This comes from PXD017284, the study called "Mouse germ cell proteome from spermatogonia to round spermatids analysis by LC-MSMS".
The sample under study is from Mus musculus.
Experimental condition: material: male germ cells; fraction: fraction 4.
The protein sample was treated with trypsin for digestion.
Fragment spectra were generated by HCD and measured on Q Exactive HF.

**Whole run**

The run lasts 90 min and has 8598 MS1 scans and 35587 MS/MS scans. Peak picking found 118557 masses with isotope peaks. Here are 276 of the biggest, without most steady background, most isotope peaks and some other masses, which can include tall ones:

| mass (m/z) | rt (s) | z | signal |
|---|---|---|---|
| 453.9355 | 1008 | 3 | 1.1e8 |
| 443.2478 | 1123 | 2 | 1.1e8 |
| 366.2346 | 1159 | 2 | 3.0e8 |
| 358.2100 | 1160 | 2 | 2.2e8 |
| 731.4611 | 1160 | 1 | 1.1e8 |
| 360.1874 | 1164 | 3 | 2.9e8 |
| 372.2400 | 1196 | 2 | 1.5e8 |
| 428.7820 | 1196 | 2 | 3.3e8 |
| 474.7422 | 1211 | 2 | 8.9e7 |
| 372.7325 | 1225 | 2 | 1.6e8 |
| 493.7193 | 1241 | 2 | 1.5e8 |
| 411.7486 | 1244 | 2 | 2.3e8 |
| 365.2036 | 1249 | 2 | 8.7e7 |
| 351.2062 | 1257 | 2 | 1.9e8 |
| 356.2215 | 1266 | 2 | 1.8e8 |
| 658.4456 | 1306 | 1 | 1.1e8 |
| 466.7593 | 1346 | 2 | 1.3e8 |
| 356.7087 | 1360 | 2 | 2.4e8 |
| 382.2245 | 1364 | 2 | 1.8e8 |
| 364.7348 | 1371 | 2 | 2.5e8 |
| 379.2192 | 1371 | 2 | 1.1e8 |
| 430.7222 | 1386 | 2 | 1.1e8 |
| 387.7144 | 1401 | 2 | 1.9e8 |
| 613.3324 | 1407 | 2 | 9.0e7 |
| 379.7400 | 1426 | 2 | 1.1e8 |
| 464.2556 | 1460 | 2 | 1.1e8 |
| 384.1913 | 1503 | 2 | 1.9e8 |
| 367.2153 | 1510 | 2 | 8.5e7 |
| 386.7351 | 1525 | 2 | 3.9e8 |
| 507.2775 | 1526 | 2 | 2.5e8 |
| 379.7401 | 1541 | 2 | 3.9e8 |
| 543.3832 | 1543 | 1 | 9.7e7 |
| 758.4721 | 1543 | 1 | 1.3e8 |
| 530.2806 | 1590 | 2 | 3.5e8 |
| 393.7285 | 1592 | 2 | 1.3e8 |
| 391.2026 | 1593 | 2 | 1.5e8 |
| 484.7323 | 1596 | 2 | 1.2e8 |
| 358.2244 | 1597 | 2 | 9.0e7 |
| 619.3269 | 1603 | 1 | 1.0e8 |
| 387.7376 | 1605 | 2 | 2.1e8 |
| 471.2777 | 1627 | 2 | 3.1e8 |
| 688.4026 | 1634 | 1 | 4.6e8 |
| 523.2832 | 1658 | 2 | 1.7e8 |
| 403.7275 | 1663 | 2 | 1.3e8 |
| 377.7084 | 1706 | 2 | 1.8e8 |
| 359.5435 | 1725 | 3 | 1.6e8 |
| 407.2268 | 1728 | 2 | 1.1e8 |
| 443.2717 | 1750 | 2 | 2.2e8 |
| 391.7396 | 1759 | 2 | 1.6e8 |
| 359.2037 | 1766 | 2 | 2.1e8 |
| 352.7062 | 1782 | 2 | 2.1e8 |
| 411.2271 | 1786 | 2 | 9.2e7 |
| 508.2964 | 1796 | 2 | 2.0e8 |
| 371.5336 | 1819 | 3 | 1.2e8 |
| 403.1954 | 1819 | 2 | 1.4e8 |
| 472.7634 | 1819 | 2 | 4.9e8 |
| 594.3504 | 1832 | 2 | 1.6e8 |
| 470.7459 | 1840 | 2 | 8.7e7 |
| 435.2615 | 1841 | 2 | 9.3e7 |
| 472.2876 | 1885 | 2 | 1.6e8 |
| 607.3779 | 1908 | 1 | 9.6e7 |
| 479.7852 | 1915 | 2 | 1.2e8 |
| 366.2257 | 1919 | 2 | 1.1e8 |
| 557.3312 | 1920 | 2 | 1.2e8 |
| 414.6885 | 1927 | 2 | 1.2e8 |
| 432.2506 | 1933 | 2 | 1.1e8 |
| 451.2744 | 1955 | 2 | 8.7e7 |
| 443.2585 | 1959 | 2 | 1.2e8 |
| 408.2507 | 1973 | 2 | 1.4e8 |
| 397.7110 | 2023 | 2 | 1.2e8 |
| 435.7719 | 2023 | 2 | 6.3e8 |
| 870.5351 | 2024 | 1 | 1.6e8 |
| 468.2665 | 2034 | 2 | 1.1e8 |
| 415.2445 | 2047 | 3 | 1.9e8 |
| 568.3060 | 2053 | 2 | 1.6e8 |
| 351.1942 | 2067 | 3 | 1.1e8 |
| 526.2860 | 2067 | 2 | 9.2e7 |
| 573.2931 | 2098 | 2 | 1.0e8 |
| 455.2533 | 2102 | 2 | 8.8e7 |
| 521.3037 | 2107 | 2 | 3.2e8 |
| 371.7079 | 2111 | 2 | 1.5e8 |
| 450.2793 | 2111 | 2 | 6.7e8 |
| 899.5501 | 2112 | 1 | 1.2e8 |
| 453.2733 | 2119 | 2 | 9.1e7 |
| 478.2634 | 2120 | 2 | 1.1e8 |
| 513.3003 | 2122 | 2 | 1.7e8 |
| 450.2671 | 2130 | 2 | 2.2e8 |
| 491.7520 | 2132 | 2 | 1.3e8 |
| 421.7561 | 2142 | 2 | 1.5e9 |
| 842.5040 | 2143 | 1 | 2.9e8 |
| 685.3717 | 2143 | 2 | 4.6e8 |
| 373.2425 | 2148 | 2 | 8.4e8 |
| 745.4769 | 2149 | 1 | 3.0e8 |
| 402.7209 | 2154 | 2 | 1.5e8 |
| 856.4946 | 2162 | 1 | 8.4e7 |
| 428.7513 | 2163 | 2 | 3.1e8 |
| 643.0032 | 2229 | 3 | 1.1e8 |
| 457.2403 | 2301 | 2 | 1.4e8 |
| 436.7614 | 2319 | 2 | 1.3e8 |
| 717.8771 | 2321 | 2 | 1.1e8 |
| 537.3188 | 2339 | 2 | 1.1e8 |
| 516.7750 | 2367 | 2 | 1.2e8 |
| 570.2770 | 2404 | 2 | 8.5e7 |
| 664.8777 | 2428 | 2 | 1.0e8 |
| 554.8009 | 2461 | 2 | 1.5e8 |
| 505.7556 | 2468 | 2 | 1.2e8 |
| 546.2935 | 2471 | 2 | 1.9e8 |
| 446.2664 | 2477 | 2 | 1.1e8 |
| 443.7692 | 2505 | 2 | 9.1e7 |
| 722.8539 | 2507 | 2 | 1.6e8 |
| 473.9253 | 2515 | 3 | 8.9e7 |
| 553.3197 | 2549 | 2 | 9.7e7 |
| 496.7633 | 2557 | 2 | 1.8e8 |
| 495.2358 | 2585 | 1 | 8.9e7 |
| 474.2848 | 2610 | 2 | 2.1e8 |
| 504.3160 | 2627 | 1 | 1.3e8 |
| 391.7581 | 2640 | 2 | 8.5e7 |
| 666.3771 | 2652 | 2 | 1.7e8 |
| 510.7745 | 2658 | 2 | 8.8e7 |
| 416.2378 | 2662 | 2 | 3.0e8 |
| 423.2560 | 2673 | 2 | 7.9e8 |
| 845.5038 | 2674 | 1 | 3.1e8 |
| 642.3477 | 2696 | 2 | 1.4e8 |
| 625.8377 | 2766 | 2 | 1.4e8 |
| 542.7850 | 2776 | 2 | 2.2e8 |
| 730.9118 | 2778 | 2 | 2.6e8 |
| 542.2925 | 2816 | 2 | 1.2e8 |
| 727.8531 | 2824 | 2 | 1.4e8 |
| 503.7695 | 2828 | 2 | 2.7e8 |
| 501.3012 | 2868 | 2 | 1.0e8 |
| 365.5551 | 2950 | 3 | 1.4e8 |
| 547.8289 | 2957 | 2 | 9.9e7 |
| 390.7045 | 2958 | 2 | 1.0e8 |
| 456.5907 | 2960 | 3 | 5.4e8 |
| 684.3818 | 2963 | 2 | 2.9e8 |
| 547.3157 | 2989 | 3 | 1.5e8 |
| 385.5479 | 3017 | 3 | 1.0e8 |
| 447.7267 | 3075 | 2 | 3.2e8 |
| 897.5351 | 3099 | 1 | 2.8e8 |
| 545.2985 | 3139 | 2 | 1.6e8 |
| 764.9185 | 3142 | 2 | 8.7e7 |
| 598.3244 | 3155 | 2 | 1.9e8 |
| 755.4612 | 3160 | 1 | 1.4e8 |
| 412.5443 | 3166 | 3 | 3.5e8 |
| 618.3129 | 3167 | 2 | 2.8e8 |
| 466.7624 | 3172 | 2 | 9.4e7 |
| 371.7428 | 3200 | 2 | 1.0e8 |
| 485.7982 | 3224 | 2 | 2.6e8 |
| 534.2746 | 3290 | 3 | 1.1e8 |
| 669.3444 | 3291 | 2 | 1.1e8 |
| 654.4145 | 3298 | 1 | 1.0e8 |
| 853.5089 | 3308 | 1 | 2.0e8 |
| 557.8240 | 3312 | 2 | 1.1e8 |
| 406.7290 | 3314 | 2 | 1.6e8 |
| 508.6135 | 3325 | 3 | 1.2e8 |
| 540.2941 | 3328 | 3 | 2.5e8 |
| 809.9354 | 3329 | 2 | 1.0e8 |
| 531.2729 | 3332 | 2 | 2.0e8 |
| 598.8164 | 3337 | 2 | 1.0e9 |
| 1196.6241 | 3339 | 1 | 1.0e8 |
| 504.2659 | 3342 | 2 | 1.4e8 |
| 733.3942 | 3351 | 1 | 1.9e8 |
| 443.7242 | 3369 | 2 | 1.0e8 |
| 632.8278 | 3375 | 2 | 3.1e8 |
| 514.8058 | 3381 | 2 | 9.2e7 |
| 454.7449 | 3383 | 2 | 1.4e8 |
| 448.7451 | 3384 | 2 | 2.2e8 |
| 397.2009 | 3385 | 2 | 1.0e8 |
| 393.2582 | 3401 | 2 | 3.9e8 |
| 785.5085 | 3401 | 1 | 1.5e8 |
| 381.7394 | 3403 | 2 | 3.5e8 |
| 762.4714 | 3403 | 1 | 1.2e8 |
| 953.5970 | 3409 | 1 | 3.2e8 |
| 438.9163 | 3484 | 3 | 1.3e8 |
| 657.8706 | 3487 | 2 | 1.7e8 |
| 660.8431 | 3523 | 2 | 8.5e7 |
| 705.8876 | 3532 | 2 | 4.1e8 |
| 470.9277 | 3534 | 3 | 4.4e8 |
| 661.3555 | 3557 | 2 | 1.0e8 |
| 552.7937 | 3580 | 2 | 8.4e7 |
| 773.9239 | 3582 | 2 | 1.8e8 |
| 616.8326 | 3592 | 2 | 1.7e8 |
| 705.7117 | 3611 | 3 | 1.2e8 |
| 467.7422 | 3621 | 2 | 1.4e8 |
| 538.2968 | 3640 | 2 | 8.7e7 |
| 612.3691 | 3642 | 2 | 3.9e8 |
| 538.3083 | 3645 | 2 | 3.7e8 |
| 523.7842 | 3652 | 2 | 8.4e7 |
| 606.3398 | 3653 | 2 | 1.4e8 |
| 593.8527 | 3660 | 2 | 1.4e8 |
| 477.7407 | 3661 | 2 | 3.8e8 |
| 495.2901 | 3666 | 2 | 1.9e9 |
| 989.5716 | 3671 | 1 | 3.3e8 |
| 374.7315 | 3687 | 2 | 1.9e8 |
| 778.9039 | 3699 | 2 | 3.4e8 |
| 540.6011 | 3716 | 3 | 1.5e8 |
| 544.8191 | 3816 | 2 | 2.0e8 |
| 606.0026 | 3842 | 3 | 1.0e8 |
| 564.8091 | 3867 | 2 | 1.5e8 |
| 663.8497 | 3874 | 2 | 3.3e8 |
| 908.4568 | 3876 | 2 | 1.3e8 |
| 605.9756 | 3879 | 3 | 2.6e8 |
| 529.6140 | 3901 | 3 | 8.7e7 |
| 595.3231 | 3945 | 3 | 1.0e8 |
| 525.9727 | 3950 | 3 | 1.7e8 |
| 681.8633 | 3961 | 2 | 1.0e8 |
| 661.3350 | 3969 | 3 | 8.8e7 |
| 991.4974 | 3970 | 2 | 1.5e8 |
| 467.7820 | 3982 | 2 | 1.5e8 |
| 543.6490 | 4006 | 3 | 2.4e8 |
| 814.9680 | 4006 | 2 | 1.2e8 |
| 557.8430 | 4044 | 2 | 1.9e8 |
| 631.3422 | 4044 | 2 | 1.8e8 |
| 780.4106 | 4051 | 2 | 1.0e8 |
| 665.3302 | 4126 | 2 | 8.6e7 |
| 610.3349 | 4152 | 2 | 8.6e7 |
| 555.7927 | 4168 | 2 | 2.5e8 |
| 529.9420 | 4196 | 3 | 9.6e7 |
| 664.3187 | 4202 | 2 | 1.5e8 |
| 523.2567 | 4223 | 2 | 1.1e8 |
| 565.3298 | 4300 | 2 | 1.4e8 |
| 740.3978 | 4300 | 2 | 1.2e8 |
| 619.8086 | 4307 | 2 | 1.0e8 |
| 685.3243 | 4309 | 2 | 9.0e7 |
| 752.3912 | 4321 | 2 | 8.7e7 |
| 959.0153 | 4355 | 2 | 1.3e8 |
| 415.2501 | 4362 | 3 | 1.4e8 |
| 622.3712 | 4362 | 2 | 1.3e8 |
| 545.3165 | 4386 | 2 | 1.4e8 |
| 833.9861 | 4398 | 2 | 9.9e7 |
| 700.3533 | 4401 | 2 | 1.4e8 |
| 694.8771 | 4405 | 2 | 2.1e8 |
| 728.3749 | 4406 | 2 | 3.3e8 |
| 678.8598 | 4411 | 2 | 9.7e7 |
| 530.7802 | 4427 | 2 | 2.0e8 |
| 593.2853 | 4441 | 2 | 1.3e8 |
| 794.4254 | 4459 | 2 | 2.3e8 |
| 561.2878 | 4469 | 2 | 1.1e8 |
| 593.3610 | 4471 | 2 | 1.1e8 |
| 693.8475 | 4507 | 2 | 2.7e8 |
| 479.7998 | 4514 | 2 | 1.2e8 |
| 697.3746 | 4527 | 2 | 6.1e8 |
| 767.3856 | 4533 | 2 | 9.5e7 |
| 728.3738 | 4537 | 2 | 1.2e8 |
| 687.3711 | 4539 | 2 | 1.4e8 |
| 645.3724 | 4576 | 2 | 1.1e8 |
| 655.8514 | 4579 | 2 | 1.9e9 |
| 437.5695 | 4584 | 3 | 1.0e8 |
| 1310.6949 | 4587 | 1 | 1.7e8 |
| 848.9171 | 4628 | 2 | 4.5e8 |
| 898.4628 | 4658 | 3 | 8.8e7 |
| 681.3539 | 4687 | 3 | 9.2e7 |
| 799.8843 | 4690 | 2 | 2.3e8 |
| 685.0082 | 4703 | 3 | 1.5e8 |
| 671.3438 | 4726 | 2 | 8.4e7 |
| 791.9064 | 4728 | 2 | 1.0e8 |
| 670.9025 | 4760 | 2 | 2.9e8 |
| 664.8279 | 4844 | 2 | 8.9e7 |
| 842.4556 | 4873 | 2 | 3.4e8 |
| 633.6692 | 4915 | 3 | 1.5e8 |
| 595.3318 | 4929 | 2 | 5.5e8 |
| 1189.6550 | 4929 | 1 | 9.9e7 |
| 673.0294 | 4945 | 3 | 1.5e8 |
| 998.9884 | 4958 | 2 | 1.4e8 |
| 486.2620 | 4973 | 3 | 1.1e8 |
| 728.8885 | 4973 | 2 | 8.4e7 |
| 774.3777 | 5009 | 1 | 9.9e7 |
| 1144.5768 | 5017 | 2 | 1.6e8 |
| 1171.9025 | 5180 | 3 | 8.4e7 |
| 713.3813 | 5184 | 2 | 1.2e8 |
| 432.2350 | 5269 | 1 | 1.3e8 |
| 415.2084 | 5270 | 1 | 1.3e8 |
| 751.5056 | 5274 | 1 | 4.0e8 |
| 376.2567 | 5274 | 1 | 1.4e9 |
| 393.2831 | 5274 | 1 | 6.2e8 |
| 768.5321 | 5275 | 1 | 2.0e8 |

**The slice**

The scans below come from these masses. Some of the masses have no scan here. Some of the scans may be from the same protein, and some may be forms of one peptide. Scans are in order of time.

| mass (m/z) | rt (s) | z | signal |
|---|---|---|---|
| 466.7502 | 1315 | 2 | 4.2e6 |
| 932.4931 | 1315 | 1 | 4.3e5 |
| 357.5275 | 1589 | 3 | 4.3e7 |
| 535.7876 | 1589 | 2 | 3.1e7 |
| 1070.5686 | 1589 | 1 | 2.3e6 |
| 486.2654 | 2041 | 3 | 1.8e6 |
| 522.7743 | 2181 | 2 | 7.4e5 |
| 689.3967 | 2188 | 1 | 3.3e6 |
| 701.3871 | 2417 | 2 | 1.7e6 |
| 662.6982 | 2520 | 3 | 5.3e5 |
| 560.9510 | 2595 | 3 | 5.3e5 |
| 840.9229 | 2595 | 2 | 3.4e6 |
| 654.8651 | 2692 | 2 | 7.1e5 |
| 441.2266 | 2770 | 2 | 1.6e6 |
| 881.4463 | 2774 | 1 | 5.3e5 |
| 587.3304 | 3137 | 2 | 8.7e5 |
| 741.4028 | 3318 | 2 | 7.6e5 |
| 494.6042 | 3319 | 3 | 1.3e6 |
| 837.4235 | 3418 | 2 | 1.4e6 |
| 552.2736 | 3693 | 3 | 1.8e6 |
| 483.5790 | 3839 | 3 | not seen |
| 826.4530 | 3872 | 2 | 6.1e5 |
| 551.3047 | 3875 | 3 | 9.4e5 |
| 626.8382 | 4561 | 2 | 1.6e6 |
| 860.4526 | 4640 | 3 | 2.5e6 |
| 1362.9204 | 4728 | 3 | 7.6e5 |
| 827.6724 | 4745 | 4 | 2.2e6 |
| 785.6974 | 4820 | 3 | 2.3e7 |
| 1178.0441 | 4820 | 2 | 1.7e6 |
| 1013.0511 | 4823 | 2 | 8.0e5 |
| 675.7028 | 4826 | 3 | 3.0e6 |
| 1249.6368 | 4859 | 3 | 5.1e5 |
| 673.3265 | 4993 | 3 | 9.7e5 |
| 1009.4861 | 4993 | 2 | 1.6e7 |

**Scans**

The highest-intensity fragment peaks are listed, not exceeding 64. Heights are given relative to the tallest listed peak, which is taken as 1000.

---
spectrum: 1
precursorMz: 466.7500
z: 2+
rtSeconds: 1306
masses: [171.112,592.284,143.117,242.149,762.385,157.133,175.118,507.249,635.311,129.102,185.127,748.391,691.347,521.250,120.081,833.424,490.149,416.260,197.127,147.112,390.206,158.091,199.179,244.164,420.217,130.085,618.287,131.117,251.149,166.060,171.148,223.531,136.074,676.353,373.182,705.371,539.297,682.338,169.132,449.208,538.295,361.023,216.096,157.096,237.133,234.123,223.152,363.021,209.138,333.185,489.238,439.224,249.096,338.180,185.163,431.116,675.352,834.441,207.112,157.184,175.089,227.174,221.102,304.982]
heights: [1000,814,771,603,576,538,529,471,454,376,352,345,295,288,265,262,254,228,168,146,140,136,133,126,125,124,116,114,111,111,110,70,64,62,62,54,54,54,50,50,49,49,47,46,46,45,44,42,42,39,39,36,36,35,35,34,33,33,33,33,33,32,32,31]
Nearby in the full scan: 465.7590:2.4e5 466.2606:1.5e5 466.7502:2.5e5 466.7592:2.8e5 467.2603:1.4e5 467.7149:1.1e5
Interpretation: VAAVAMSQR
Match confidence: 0.99
Source protein: DEAH (Asp-Glu-Ala-His) box polypeptide 37 (Dhx37, Q6NZL1)
Interpreted peaks:
175.118  y1
390.206  y3
521.250  y4
592.284  y5
691.347  y6
762.385  y7
833.424  y8
171.112  b2
242.149  b3
158.091  y1-NH3
373.182  y3-NH3
143.117  a2
216.096  internal-SQ
Apparently also in the isolation window: ALLQSSASR [z=2] - b2 185.127, y3 333.185, y4 420.217, y5 507.249, y6 635.311, y7 748.391

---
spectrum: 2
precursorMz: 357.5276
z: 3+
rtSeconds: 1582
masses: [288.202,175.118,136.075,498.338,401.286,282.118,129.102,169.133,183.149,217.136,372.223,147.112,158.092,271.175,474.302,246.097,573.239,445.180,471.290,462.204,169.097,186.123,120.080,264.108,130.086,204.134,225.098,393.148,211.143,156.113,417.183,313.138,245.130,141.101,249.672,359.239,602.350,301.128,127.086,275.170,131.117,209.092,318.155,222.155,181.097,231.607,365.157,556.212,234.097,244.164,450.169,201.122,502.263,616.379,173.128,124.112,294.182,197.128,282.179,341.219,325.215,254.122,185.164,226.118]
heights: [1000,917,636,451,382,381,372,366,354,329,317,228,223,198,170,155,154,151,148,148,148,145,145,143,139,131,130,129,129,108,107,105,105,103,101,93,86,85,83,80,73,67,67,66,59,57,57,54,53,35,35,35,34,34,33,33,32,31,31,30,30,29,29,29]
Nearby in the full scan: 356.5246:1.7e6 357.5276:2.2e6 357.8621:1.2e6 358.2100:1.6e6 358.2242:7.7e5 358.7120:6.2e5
Interpretation: GSHYQPILR
Match confidence: 0.99
Source protein: DNA (cytosine-5)-methyltransferase 1 (Dnmt1, P13864)
Interpreted peaks:
175.118  y1
288.202  y2
401.286  y3
498.338  y4
249.672  y4 2+
282.118  b3
445.180  b4
573.239  b5
158.092  y1-NH3
271.175  y2-NH3
264.108  b3-H2O
556.212  b5-NH3
254.122  a3
417.183  a4
183.149  internal-PI-CO
211.143  internal-PI
225.098  internal-SH
226.118  internal-QP
301.128  internal-HY
502.263  internal-YQPI
136.075  imm. Y

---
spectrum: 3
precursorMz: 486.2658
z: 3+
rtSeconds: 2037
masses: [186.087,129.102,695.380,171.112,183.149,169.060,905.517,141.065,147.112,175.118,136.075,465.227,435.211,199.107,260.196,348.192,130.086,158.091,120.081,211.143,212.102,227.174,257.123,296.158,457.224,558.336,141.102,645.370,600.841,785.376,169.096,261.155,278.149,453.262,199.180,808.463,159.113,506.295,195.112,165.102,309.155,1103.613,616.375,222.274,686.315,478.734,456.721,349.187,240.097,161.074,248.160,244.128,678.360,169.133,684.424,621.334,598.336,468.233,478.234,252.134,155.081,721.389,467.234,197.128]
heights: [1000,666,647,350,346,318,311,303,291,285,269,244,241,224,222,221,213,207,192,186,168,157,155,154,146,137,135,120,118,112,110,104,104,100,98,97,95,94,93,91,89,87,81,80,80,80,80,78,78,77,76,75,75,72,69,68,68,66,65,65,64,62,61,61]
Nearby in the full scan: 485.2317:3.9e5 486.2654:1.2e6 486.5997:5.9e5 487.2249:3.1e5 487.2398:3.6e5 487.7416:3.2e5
Interpretation: ANAPPTPLPLHSNK
Match confidence: 0.99
Source protein: WAS/WASL-interacting protein family member 2 (Wipf2, Q6PEV3)
Interpreted peaks:
147.112  y1
261.155  y2
695.380  y6
808.463  y7
905.517  y8
453.262  y8 2+
1103.613  y10
600.841  y11 2+
186.087  b2
257.123  b3
129.102  y1-H2O
130.086  y1-NH3
244.128  y2-NH3
467.234  y4-H2O
678.360  y6-NH3
169.060  b2-NH3
240.097  b3-NH3
158.091  a2
278.149  internal-PPT-H2O
296.158  internal-PPT
506.295  internal-PPTPL
558.336  internal-PLPLH
645.370  internal-PLPLHS

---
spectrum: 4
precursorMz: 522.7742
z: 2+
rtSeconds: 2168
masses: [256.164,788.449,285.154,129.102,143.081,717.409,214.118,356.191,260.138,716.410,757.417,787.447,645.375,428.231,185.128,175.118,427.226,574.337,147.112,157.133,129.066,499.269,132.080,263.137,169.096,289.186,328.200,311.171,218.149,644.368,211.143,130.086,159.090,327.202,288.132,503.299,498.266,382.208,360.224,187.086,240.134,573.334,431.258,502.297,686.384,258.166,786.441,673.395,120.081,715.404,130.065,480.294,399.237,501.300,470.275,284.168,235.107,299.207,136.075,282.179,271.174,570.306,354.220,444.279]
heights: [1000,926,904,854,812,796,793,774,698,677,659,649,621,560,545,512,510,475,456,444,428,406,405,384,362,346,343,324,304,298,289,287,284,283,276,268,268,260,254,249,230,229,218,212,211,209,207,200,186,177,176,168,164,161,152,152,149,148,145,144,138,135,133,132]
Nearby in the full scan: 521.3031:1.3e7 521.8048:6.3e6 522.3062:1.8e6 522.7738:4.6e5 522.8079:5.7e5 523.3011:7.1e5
Interpretation: TWAGQGPSLK
Match confidence: 0.90
Source protein: DEAH (Asp-Glu-Ala-His) box polypeptide 37 (Dhx37, Q6NZL1)
Interpreted peaks:
147.112  y1
444.279  y4
501.300  y5
686.384  y7
757.417  y8
288.132  b2
129.102  y1-H2O
130.086  y1-NH3
260.138  a2
159.090  imm. W
Apparently also in the isolation window: AAIAAAAAAAAAK [z=2] - b2 143.081, y2 218.149, b3 256.164, y3 289.186, b4 327.202, y4 360.224, y5 431.258, y6 502.297, y7 573.334, y8 644.368, y9 715.404, y10 786.441

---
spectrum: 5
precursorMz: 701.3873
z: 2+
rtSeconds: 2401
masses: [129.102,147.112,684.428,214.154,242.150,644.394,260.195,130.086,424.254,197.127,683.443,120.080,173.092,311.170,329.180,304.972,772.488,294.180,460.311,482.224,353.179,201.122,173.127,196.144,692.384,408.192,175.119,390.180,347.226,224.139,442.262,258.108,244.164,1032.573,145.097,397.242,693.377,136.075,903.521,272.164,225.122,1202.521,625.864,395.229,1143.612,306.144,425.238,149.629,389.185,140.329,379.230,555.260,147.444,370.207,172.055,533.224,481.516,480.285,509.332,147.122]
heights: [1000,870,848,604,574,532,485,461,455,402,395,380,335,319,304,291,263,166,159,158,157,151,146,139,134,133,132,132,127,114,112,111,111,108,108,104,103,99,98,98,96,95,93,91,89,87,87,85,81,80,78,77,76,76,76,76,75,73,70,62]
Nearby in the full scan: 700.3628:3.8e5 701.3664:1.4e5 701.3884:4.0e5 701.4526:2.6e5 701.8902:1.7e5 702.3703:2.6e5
Interpretation: QLQEMKPTVSLK
Match confidence: 0.99
Source protein: Zinc finger protein 292 (Zfp292, Q9Z2U2)
Interpreted peaks:
147.112  y1
260.195  y2
347.226  y3
644.394  y6
772.488  y7
903.521  y8
1032.573  y9
242.150  b2
370.207  b3
129.102  y1-H2O
130.086  y1-NH3
224.139  b2-H2O
225.122  b2-NH3
353.179  b3-NH3
482.224  b4-NH3
214.154  a2
692.384  prec-H2O 2+
389.185  internal-EMK

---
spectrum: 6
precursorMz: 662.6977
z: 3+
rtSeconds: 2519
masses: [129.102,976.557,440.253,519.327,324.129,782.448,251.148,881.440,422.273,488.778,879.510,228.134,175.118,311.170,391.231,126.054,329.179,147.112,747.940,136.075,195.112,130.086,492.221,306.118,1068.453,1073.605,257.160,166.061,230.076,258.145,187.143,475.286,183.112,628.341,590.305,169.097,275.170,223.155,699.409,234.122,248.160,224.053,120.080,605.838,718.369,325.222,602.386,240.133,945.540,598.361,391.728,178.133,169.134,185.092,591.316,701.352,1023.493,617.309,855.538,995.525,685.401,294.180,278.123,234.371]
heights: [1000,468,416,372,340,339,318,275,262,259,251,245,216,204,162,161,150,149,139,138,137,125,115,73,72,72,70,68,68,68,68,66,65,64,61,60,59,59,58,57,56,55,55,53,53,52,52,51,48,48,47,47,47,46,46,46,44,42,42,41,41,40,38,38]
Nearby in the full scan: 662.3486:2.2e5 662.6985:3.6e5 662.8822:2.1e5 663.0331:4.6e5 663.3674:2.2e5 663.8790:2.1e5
Interpretation: EGHPAPPPVKPPPSPVNIR
Match confidence: 0.99
Source protein: WAS/WASL-interacting protein family member 2 (Wipf2, Q6PEV3)
Interpreted peaks:
175.118  y1
598.361  y5
685.401  y6
782.448  y7
391.728  y7 2+
879.510  y8
440.253  y8 2+
976.557  y9
488.778  y9 2+
699.409  y13 2+
747.940  y14 2+
324.129  b3
492.221  b5
306.118  b3-H2O
294.180  internal-PPV
311.170  internal-PVN
325.222  internal-PVK
391.231  internal-PPPV
422.273  internal-PPVK
519.327  internal-PPPVK

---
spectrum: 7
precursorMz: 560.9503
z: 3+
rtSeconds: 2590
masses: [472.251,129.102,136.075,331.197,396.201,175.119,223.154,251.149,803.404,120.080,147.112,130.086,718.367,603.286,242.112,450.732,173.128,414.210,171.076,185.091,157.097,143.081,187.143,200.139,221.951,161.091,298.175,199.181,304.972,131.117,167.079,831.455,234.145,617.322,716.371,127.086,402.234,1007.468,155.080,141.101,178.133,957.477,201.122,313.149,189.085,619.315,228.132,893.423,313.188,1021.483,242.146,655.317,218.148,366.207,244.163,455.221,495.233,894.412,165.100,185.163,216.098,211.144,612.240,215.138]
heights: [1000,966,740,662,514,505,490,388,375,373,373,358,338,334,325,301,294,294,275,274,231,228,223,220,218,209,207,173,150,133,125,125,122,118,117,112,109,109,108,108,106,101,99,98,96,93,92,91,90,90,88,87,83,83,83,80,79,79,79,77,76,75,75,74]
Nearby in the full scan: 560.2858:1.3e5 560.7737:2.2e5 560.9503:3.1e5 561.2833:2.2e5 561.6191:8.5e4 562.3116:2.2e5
Interpretation: STAAMTSTVLTNTAPSK
Match confidence: 0.99
Source protein: Mitochondrial antiviral-signaling protein (Mavs, Q8VCF0)
Interpreted peaks:
147.112  y1
234.145  y2
331.197  y3
402.234  y4
617.322  y6
718.367  y7
831.455  y8
189.085  b2
129.102  y1-H2O
130.086  y1-NH3
313.188  y3-H2O
157.097  y3-H2O 2+
171.076  b2-H2O
242.112  b3-H2O
313.149  b4-H2O
161.091  a2

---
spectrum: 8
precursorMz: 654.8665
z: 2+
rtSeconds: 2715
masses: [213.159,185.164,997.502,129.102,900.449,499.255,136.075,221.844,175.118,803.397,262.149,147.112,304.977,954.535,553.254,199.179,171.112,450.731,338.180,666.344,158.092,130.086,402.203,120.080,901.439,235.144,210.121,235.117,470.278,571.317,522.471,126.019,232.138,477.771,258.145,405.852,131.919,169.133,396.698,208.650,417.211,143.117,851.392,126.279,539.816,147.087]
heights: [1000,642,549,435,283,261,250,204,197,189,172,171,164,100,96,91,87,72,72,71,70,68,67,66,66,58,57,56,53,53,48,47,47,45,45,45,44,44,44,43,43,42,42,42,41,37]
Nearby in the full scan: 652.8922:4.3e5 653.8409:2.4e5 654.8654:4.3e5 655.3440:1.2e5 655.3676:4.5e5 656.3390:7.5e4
Interpretation: IVVPPHLGYGEK
Match confidence: 0.99
Source protein: Peptidyl-prolyl cis-trans isomerase FKBP9 (Fkbp9, Q9Z247)
Interpreted peaks:
147.112  y1
553.254  y5
666.344  y6
803.397  y7
402.203  y7 2+
900.449  y8
450.731  y8 2+
997.502  y9
499.255  y9 2+
213.159  b2
129.102  y1-H2O
130.086  y1-NH3
258.145  y2-H2O
185.164  a2
143.117  internal-LG-CO
171.112  internal-LG
235.117  internal-PH
136.075  imm. Y

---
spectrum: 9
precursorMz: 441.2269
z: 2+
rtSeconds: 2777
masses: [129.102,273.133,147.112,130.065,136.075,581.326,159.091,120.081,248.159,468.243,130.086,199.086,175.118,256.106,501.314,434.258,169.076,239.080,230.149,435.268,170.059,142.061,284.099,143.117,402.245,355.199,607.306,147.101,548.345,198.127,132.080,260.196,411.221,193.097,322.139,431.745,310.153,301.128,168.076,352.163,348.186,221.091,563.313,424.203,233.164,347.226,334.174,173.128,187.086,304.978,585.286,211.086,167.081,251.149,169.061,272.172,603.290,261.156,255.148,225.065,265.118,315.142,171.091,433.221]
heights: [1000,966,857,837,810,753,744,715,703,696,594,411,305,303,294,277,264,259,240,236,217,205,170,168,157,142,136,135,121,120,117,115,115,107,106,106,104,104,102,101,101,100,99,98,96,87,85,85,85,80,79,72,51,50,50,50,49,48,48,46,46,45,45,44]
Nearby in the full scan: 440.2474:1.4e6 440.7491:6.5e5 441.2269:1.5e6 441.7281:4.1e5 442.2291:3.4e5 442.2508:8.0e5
Interpretation: NWLGYTK
Match confidence: 0.99
Source protein: Spermatogenesis-defective protein 39 homolog (Vipas39, Q8BGQ1)
Interpreted peaks:
147.112  y1
248.159  y2
411.221  y3
468.243  y4
581.326  y5
301.128  b2
129.102  y1-H2O
130.086  y1-NH3
230.149  y2-H2O
563.313  y5-H2O
284.099  b2-NH3
273.133  a2
193.097  internal-GY-CO
221.091  internal-GY
265.118  internal-YT
322.139  internal-GYT
334.174  internal-LGY
136.075  imm. Y
159.091  imm. W

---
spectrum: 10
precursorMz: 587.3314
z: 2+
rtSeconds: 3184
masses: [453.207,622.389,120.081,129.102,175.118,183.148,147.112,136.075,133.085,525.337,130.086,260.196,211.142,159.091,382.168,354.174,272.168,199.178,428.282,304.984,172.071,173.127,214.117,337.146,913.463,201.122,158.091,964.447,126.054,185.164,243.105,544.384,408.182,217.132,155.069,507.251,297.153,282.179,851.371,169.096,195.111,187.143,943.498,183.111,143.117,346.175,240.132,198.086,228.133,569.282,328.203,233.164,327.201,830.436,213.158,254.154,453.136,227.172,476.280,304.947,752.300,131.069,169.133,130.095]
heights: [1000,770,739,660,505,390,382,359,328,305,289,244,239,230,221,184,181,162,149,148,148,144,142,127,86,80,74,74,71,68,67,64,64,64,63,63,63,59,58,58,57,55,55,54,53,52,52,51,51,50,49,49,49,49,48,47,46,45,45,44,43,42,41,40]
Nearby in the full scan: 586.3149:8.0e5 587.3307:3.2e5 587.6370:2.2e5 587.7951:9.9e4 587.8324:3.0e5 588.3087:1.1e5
Interpretation: [Gln->pyro-Glu]-QVGNAVPPPLAK
Match confidence: 0.99
Source protein: DNA (cytosine-5)-methyltransferase 1 (Dnmt1, P13864)
Interpreted peaks:
147.112  y1
428.282  y4
525.337  y5
622.389  y6
382.168  b4
453.207  b5
129.102  y1-H2O
130.086  y1-NH3
201.122  y2-NH3
183.111  a2
240.132  a3
354.174  a4
243.105  internal-GNA
282.179  internal-PLA

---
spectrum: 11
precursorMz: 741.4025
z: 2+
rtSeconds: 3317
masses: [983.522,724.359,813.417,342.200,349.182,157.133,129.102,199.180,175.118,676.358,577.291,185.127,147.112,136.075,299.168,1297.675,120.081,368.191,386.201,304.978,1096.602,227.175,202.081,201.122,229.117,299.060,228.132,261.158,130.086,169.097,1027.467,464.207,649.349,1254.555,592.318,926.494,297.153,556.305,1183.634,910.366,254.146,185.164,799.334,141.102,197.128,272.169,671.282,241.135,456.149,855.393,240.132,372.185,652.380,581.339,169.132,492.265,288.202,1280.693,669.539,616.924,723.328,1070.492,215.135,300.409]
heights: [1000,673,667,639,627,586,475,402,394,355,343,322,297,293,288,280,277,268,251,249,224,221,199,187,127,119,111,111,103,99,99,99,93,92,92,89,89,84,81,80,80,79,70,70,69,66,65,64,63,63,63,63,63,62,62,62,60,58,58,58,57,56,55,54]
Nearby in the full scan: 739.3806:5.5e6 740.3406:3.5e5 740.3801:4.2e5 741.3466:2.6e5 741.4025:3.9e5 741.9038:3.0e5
Interpretation: AINSLGIHVLDSSR
Match confidence: 0.99
Source protein: ATPase WRNIP1 (Wrnip1, Q91XU0)
Interpreted peaks:
175.118  y1
349.182  y3
464.207  y4
577.291  y5
676.358  y6
813.417  y7
926.494  y8
983.522  y9
492.265  y9 2+
1096.602  y10
1183.634  y11
592.318  y11 2+
1297.675  y12
649.349  y12 2+
185.127  b2
299.168  b3
386.201  b4
556.305  b6
368.191  b4-H2O
157.133  a2
201.122  internal-SL
202.081  internal-NS
228.132  internal-IN
229.117  internal-LD
372.185  internal-NSLG

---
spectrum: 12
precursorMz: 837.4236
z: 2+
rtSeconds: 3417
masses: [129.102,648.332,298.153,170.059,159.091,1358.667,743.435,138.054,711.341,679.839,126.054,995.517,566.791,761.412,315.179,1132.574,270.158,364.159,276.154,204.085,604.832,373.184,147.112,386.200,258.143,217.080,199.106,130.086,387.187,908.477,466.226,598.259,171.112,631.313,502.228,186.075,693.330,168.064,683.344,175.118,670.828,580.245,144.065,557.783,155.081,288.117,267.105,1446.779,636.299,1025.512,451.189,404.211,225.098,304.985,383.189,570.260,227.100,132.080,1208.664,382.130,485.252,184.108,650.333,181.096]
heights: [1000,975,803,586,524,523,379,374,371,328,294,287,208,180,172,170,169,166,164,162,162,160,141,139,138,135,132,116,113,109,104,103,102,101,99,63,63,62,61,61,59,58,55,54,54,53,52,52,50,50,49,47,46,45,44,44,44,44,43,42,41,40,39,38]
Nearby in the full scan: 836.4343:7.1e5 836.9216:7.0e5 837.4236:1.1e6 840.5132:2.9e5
Interpretation: WKPEHSFLPFQEK at M+1
Match confidence: 0.99
Source protein: BCLAF1 and THRAP3 family member 3 (Bclaf3, A2AG58)
Interpreted peaks:
147.112  y1
276.154  y2
404.211  y3
648.332  y5
761.412  y6
908.477  y7
995.517  y8
1132.574  y9
566.791  y9 2+
631.313  y10 2+
1358.667  y11
679.839  y11 2+
315.179  b2
383.189  b6 2+
1025.512  b8
129.102  y1-H2O
130.086  y1-NH3
258.143  y2-H2O
386.200  y3-H2O
387.187  y3-NH3
557.783  y9-H2O 2+
670.828  y11-H2O 2+
298.153  b2-NH3
199.106  internal-PE-CO
225.098  internal-HS
227.100  internal-PE
267.105  internal-EH
364.159  internal-PEH
373.184  internal-PFQ
451.189  internal-PEHS
485.252  internal-HSFL
502.228  internal-PFQE
598.259  internal-PEHSF
711.341  internal-PEHSFL
159.091  imm. W

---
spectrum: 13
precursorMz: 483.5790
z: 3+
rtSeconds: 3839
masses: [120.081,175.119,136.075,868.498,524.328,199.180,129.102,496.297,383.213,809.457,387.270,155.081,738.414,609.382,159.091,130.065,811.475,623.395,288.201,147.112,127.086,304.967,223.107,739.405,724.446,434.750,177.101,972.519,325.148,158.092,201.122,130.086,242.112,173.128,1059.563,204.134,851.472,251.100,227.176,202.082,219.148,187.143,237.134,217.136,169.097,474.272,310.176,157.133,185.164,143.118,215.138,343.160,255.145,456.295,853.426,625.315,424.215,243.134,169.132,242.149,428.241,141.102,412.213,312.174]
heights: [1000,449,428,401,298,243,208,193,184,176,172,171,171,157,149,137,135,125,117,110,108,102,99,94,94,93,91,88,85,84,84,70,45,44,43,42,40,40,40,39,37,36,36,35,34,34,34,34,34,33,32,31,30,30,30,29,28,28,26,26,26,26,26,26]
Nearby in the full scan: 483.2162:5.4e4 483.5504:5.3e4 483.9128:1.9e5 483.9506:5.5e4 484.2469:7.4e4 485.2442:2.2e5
Interpretation: AGFNSYAELLAHR
Match confidence: 0.99
Source protein: Zinc finger protein 292 (Zfp292, Q9Z2U2)
Interpreted peaks:
175.119  y1
312.174  y2
383.213  y3
496.297  y4
609.382  y5
738.414  y6
809.457  y7
972.519  y8
1059.563  y9
158.092  y1-NH3
199.180  internal-LL-CO
202.082  internal-NS
215.138  internal-EL-CO
223.107  internal-SY-CO
227.176  internal-LL
243.134  internal-EL
251.100  internal-SY
120.081  imm. F
136.075  imm. Y

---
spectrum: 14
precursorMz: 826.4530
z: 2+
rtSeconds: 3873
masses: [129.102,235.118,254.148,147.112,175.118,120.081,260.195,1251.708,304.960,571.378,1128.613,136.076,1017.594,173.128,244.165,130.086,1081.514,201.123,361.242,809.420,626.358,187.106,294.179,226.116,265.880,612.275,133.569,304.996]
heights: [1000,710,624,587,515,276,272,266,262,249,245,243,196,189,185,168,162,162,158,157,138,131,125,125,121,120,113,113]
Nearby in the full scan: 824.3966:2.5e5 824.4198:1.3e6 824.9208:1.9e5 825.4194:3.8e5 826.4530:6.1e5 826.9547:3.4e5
Interpretation: ASLEPHTMLTPLTLK
Match confidence: 0.90
Source protein: Zinc finger protein 292 (Zfp292, Q9Z2U2)
Interpreted peaks:
147.112  y1
260.195  y2
361.242  y3
571.378  y5
1017.594  y9
1251.708  y11
626.358  y11 2+
129.102  y1-H2O
130.086  y1-NH3
254.148  b3-H2O
244.165  a3

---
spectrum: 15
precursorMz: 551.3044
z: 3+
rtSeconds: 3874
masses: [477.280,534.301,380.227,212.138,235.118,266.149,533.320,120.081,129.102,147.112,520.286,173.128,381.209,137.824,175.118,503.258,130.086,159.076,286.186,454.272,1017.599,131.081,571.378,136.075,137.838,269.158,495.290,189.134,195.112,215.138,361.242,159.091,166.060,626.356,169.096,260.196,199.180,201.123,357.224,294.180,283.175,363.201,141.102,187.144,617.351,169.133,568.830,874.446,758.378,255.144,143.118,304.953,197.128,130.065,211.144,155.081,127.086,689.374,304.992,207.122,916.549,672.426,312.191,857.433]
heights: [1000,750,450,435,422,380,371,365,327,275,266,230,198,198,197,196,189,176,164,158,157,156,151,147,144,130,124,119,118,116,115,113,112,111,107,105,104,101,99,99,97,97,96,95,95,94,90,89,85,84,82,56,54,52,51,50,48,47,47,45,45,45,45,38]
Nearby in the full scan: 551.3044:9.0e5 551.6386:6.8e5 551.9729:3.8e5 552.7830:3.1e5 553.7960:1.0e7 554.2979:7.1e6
Same neutral mass as scan 14, at another charge and at about the same time. Recurring here: that scan's y1, y2, y3, y5, y9 and y11 2+.
Interpretation: ASLEPHTMLTPLTLK
Match confidence: 0.99
Source protein: Zinc finger protein 292 (Zfp292, Q9Z2U2)
Interpreted peaks:
147.112  y1
260.196  y2
361.242  y3
571.378  y5
672.426  y6
916.549  y8
1017.599  y9
626.356  y11 2+
159.076  b2
129.102  y1-H2O
130.086  y1-NH3
568.830  y10-H2O 2+
617.351  y11-H2O 2+
131.081  a2

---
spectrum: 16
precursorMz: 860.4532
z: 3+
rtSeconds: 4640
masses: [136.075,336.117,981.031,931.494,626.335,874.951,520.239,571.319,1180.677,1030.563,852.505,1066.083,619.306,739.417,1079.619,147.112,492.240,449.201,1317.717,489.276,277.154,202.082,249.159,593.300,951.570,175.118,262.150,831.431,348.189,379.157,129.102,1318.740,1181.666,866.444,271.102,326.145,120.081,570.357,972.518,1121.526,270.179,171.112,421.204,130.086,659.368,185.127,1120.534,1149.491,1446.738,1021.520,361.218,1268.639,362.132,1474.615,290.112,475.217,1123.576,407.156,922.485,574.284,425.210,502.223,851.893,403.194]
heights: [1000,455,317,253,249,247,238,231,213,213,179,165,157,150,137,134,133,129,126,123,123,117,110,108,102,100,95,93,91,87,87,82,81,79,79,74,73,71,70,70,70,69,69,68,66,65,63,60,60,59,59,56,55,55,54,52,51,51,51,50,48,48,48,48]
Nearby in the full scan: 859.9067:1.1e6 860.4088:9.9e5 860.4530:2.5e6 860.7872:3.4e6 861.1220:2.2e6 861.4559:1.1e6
Interpretation: GDYLAVVLSSQEHTQVLLHQVSR
Match confidence: 0.99
Source protein: Ribosome biogenesis protein BOP1 (Bop1, P97452)
Interpreted peaks:
175.118  y1
262.150  y2
361.218  y3
489.276  y4
626.335  y5
739.417  y6
852.505  y7
951.570  y8
1079.619  y9
1180.677  y10
659.368  y11 2+
831.431  y14 2+
874.951  y15 2+
931.494  y16 2+
981.031  y17 2+
1030.563  y18 2+
1066.083  y19 2+
336.117  b3
449.201  b4
520.239  b5
619.306  b6
866.444  y15-NH3 2+
922.485  y16-H2O 2+
972.518  y17-NH3 2+
502.223  b5-H2O
421.204  a4
492.240  a5
171.112  internal-AV
185.127  internal-LA
249.159  internal-YL-CO
270.179  internal-AVV
277.154  internal-YL
348.189  internal-YLA
136.075  imm. Y

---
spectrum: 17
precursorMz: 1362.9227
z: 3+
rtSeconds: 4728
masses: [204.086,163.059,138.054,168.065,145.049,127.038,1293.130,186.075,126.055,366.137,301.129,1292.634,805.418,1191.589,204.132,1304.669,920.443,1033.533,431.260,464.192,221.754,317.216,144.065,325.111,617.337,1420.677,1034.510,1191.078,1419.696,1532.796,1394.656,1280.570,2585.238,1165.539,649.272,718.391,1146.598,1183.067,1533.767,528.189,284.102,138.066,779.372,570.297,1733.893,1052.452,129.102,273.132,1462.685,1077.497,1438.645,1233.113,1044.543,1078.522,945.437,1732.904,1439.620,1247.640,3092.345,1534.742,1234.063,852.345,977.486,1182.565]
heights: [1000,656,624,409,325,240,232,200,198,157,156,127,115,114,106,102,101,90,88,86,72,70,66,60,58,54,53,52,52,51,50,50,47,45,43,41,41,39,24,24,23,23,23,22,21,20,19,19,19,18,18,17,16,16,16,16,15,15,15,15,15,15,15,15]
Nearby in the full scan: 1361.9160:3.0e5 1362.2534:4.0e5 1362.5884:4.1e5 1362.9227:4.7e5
Interpretation: YHYNASLLDGTLLDSTWNLGK plus an N-glycan near 1705 Da; its composition is open, taking the precursor as the M+1 isotope peak
Match confidence: 0.90
Source protein: Peptidyl-prolyl cis-trans isomerase FKBP9 (Fkbp9, Q9Z247)
Interpreted peaks:
204.132  y2
317.216  y3
431.260  y4
617.337  y5
718.391  y6
805.418  y7
920.443  y8
1033.533  y9
1146.598  y10
1247.640  y11
1304.669  y12
1419.696  y13
1532.796  y14
1732.904  y16
301.129  b2
464.192  b3
649.272  b5
1077.497  b9
129.102  y1-H2O
945.437  b8-NH3
273.132  a2
138.054  ox HexNAc fragment
144.065  ox HexNAc fragment
168.065  ox HexNAc-2H2O
186.075  ox HexNAc-H2O
204.086  ox HexNAc
366.137  ox HexHexNAc
528.189  ox Hex2HexNAc
1191.078  Y0 2+
1292.634  Y1 2+
1191.589  Y0 2+ iso1
1293.130  Y1 2+ iso1
1733.893  y16 iso1

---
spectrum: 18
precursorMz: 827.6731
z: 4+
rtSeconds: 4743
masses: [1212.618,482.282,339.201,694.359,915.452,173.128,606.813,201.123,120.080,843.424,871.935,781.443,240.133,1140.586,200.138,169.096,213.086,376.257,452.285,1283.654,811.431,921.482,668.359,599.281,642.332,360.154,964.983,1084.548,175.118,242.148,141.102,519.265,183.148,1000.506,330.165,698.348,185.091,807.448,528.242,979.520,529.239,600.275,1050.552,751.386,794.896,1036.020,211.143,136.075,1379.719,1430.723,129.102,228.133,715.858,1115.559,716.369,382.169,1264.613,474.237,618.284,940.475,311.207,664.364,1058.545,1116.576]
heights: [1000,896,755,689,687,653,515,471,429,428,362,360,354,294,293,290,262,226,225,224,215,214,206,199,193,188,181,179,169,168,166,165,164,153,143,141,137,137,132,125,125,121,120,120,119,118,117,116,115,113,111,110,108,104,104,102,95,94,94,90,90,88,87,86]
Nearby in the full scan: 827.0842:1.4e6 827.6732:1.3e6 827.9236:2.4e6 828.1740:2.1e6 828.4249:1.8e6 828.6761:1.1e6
Interpretation: SLEPLQLPDFPAAVSGPSAFAPGHNIPDHGLR
Match confidence: 0.99
Source protein: Mitochondrial antiviral-signaling protein (Mavs, Q8VCF0)
Interpreted peaks:
175.118  y1
482.282  y4
694.359  y6
807.448  y7
921.482  y8
1058.545  y9
1115.559  y10
1212.618  y11
606.813  y11 2+
1283.654  y12
642.332  y12 2+
1430.723  y13
715.858  y13 2+
751.386  y14 2+
794.896  y15 2+
843.424  y16 2+
871.935  y17 2+
915.452  y18 2+
964.983  y19 2+
1000.506  y20 2+
1036.020  y21 2+
1084.548  y22 2+
201.123  b2
330.165  b3
668.359  b6
781.443  b7
1140.586  b10
1379.719  b13
173.128  a2
141.102  internal-PA-CO
169.096  internal-PA
183.148  internal-PL-CO
185.091  internal-PS
200.138  internal-NI-CO
211.143  internal-PL
213.086  internal-PD
228.133  internal-NI
240.133  internal-PAA
242.148  internal-LQ
339.201  internal-PLQ
360.154  internal-PDF
452.285  internal-PLQL
519.265  internal-PGHNI
528.242  internal-PDFPA
599.281  internal-PDFPAA
664.364  internal-PLQLPD
120.080  imm. F

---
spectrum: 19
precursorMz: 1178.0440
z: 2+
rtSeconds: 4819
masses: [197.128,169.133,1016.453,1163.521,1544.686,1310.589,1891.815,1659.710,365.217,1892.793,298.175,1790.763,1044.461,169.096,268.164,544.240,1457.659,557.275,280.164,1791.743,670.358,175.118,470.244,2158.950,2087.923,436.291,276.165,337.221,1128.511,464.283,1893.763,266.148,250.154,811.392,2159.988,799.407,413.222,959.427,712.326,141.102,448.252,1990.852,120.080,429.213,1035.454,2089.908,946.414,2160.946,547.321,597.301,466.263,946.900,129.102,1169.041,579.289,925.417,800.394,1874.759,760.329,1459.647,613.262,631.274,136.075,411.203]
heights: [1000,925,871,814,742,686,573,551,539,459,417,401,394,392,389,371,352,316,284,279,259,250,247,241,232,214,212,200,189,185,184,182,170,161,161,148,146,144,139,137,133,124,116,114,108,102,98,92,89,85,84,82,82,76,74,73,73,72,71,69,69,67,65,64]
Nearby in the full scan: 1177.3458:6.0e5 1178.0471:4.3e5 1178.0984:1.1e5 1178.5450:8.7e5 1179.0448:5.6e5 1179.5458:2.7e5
Interpretation: VPAPVTMDSFFFGC[Carbamidomethyl]ELSGHTR
Match confidence: 0.99
Source protein: Nucleoplasmin-3 (Npm3, Q9CPP0)
Interpreted peaks:
175.118  y1
276.165  y2
413.222  y3
470.244  y4
557.275  y5
670.358  y6
799.407  y7
959.427  y8
1016.453  y9
1163.521  y10
1310.589  y11
1457.659  y12
1544.686  y13
1659.710  y14
1790.763  y15
1891.815  y16
946.414  y16 2+
1990.852  y17
2087.923  y18
1044.461  y18 2+
2158.950  y19
1128.511  y20 2+
197.128  b2
268.164  b3
365.217  b4
464.283  b5
811.392  b8
1874.759  y16-NH3
1035.454  y18-H2O 2+
250.154  b3-H2O
547.321  b6-H2O
169.133  a2
337.221  a4
436.291  a5
1169.041  prec-H2O 2+
141.102  internal-PA-CO
169.096  internal-PA
266.148  internal-PAP
280.164  internal-PVT-H2O
298.175  internal-PVT
429.213  internal-PVTM
466.263  internal-PAPVT
544.240  internal-PVTMD
597.301  internal-PAPVTM
631.274  internal-PVTMDS
120.080  imm. F

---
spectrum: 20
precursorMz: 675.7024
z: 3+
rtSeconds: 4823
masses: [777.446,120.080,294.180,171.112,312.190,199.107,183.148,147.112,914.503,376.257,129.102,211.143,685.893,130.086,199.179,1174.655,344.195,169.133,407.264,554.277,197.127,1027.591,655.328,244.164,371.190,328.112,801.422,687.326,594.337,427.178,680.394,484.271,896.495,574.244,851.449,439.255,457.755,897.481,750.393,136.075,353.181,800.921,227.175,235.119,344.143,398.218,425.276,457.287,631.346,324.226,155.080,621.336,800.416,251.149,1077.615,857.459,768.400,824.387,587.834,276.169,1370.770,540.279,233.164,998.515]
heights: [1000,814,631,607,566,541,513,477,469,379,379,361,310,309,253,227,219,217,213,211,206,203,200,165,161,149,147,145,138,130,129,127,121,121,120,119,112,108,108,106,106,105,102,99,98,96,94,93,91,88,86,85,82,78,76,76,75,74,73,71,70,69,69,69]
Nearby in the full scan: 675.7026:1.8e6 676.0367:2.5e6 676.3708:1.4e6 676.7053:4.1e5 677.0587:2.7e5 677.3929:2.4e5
Interpretation: TPLLDDPVFIHPSSVLFK
Match confidence: 0.99
Source protein: DEAH (Asp-Glu-Ala-His) box polypeptide 37 (Dhx37, Q6NZL1)
Interpreted peaks:
147.112  y1
294.180  y2
407.264  y3
680.394  y6
777.446  y7
914.503  y8
457.755  y8 2+
1027.591  y9
1174.655  y10
587.834  y10 2+
1370.770  y12
685.893  y12 2+
800.921  y14 2+
857.459  y15 2+
199.107  b2
312.190  b3
425.276  b4
655.328  b6
851.449  b8
998.515  b9
129.102  y1-H2O
130.086  y1-NH3
276.169  y2-H2O
896.495  y8-H2O
897.481  y8-NH3
171.112  a2
169.133  internal-PV-CO
183.148  internal-PL-CO
197.127  internal-PV
199.179  internal-LL-CO
211.143  internal-PL
227.175  internal-LL
235.119  internal-HP
251.149  internal-IH
324.226  internal-PLL
328.112  internal-DDP
344.143  internal-LDD
344.195  internal-PVF
371.190  internal-PSSV
398.218  internal-FIH
427.178  internal-DDPV
439.255  internal-PLLD
484.271  internal-PSSVL
554.277  internal-PLLDD
594.337  internal-PVFIH
631.346  internal-PSSVLF
120.080  imm. F
801.422  y14 2+ iso1

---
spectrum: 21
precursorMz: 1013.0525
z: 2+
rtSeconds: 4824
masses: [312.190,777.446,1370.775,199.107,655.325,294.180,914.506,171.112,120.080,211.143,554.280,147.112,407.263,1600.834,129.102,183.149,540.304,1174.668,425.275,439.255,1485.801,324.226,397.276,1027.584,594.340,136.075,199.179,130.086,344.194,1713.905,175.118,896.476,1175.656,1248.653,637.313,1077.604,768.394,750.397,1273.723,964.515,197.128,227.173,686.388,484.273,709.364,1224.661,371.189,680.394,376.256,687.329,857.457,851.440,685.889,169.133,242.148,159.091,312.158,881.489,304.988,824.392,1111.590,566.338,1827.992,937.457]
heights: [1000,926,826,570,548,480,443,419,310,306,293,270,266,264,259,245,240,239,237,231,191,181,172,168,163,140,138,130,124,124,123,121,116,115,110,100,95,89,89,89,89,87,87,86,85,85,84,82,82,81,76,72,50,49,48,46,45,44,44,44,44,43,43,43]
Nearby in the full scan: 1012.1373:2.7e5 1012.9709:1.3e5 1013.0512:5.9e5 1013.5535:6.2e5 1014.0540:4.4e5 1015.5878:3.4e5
The same neutral mass as scan 20, in a different charge state and at about the same time. Shared peaks include scan 20's y6, y7, y8, y9, y10, y12, y12 2+ and y15 2+.
Interpretation: TPLLDDPVFIHPSSVLFK
Match confidence: 0.99
Source protein: DEAH (Asp-Glu-Ala-His) box polypeptide 37 (Dhx37, Q6NZL1)
Interpreted peaks:
147.112  y1
294.180  y2
407.263  y3
680.394  y6
777.446  y7
914.506  y8
1027.584  y9
1174.668  y10
1273.723  y11
1370.775  y12
685.889  y12 2+
1485.801  y13
1600.834  y14
1713.905  y15
857.457  y15 2+
199.107  b2
312.190  b3
425.275  b4
540.304  b5
655.325  b6
851.440  b8
1111.590  b10
1248.653  b11
129.102  y1-H2O
130.086  y1-NH3
637.313  b6-H2O
171.112  a2
397.276  a4
169.133  internal-PV-CO
183.149  internal-PL-CO
197.128  internal-PV
199.179  internal-LL-CO
211.143  internal-PL
227.173  internal-LL
324.226  internal-PLL
344.194  internal-PVF
371.189  internal-PSSV
439.255  internal-PLLD
484.273  internal-PSSVL
554.280  internal-PLLDD
594.340  internal-PVFIH
120.080  imm. F

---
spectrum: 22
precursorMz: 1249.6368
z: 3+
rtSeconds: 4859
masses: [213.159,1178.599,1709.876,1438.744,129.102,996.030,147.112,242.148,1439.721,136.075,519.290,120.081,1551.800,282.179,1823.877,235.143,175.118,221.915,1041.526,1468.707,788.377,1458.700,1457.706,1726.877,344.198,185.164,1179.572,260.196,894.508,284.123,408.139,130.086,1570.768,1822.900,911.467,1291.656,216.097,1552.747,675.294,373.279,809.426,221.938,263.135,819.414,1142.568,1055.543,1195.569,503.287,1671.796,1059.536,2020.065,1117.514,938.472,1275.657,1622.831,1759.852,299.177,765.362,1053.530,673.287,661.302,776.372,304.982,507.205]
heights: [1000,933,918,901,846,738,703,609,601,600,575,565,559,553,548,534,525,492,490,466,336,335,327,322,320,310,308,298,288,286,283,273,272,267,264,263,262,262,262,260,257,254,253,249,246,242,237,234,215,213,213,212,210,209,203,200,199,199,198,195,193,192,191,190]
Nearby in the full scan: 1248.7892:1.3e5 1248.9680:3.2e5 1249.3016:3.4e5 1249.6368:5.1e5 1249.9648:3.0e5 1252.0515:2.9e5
Interpretation: VIMLSHQEQELQDFLLSQMSQHQVHAVQQLAK at M+3
Match confidence: 0.80
Source protein: Mediator of RNA polymerase II transcription subunit 17 (Med17, Q8VCD5), if the peptide is right
Interpreted peaks:
147.112  y1
894.508  y8
1822.900  y31 2+
213.159  b2
344.198  b3
809.426  b7
938.472  b8
1195.569  b10
776.372  b13 2+
1179.572  b20 2+
129.102  y1-H2O
130.086  y1-NH3
1570.768  b27-NH3 2+
185.164  a2
120.081  imm. F

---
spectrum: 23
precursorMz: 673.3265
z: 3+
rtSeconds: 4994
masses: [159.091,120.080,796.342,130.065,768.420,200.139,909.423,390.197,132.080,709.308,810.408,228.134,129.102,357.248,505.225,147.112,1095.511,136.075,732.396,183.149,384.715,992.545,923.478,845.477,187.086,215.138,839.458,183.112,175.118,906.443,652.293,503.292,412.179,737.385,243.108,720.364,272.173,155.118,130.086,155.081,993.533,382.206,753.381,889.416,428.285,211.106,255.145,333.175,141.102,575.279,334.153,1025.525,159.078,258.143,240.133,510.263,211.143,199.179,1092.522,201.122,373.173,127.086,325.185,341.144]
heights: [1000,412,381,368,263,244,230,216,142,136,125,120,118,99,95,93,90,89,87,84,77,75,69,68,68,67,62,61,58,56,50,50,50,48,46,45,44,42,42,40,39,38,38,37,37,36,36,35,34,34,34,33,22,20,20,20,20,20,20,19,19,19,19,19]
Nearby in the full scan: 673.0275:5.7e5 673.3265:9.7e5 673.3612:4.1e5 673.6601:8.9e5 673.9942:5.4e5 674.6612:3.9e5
Interpretation: NLGPINQWWLSGFDGGEK
Match confidence: 0.99
Source protein: DNA (cytosine-5)-methyltransferase 1 (Dnmt1, P13864)
Interpreted peaks:
147.112  y1
333.175  y3
390.197  y4
505.225  y5
652.293  y6
709.308  y7
796.342  y8
909.423  y9
1095.511  y10
228.134  b2
382.206  b4
737.385  b7
923.478  b8
129.102  y1-H2O
130.086  y1-NH3
258.143  y2-H2O
373.173  y4-NH3
187.086  y4-NH3 2+
211.106  b2-NH3
720.364  b7-NH3
906.443  b8-NH3
1092.522  b9-NH3
200.139  a2
127.086  internal-GP-CO
155.081  internal-GP
183.112  internal-LS-H2O
183.149  internal-PI-CO
201.122  internal-LS
211.143  internal-PI
243.108  internal-NQ
325.185  internal-PIN
120.080  imm. F
159.091  imm. W

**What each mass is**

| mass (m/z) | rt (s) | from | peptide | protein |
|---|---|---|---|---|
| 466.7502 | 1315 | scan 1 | VAAVAMSQR | Dhx37 |
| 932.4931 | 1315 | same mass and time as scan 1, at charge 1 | VAAVAMSQR | Dhx37 |
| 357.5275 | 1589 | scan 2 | GSHYQPILR | Dnmt1 |
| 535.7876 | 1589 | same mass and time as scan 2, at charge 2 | GSHYQPILR | Dnmt1 |
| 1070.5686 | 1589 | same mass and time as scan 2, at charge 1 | GSHYQPILR | Dnmt1 |
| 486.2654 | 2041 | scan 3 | ANAPPTPLPLHSNK | Wipf2 |
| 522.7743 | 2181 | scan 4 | TWAGQGPSLK | Dhx37 |
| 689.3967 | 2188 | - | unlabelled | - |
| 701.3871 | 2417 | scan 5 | QLQEMKPTVSLK | Zfp292 |
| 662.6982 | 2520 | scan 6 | EGHPAPPPVKPPPSPVNIR | Wipf2 |
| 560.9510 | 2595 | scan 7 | STAAMTSTVLTNTAPSK | Mavs |
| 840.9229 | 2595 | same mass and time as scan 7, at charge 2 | STAAMTSTVLTNTAPSK | Mavs |
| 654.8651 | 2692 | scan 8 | IVVPPHLGYGEK | Fkbp9 |
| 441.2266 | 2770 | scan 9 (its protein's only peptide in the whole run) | NWLGYTK | Vipas39 (rests on one peptide) |
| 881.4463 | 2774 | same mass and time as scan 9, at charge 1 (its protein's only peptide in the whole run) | NWLGYTK | Vipas39 (rests on one peptide) |
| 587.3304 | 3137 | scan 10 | [Gln->pyro-Glu]-QVGNAVPPPLAK | Dnmt1 |
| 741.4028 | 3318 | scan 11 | AINSLGIHVLDSSR | Wrnip1 |
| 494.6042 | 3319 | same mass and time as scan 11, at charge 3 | AINSLGIHVLDSSR | Wrnip1 |
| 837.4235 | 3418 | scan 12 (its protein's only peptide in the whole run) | WKPEHSFLPFQEK at M+1 | Bclaf3 (rests on one peptide) |
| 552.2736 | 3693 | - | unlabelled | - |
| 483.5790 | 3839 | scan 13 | AGFNSYAELLAHR | Zfp292 |
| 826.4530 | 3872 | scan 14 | ASLEPHTMLTPLTLK | Zfp292 |
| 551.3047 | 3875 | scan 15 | ASLEPHTMLTPLTLK | Zfp292 |
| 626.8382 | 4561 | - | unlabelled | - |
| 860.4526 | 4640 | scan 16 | GDYLAVVLSSQEHTQVLLHQVSR | Bop1 |
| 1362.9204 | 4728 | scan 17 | YHYNASLLDGTLLDSTWNLGK, glycosylated (about 1705 Da of glycan, composition uncertain), taking the precursor as the M+1 isotope peak | Fkbp9 |
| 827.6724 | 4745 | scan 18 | SLEPLQLPDFPAAVSGPSAFAPGHNIPDHGLR | Mavs |
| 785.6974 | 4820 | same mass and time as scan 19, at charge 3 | VPAPVTMDSFFFGC[Carbamidomethyl]ELSGHTR | Npm3 |
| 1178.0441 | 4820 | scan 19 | VPAPVTMDSFFFGC[Carbamidomethyl]ELSGHTR | Npm3 |
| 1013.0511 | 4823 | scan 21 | TPLLDDPVFIHPSSVLFK | Dhx37 |
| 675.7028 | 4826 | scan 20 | TPLLDDPVFIHPSSVLFK | Dhx37 |
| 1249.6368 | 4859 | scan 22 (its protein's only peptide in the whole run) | VIMLSHQEQELQDFLLSQMSQHQVHAVQQLAK at M+3 (uncertain) | Med17, if the peptide is right (rests on one peptide) |
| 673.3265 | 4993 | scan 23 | NLGPINQWWLSGFDGGEK | Dnmt1 |
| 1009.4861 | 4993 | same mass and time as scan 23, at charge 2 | NLGPINQWWLSGFDGGEK | Dnmt1 |

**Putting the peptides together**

- Scans 1, 4, 20 and 21: 3 peptides of DEAH (Asp-Glu-Ala-His) box polypeptide 37 (Dhx37, Q6NZL1). These scans cover residues 305-313, 835-844 and 950-967 of its 1150 residues.
- Scans 2, 10 and 23: 3 peptides of DNA (cytosine-5)-methyltransferase 1 (Dnmt1, P13864). These scans cover residues 463-480, 1405-1413 and 1577-1588 of its 1620 residues.
- Scans 3 and 6: 2 peptides of WAS/WASL-interacting protein family member 2 (Wipf2, Q6PEV3). These scans cover residues 186-199 and 222-240 of its 440 residues.
- Scans 5, 13, 14 and 15: 3 peptides of Zinc finger protein 292 (Zfp292, Q9Z2U2). These scans cover residues 759-771, 1692-1706 and 2659-2670 of its 2698 residues.
- Scans 7 and 18: 2 peptides of Mitochondrial antiviral-signaling protein (Mavs, Q8VCF0). These scans cover residues 104-135 and 309-325 of its 503 residues.
- Scans 8 and 17: 2 peptides of Peptidyl-prolyl cis-trans isomerase FKBP9 (Fkbp9, Q9Z247). These scans cover residues 333-344 and 394-414 of its 570 residues.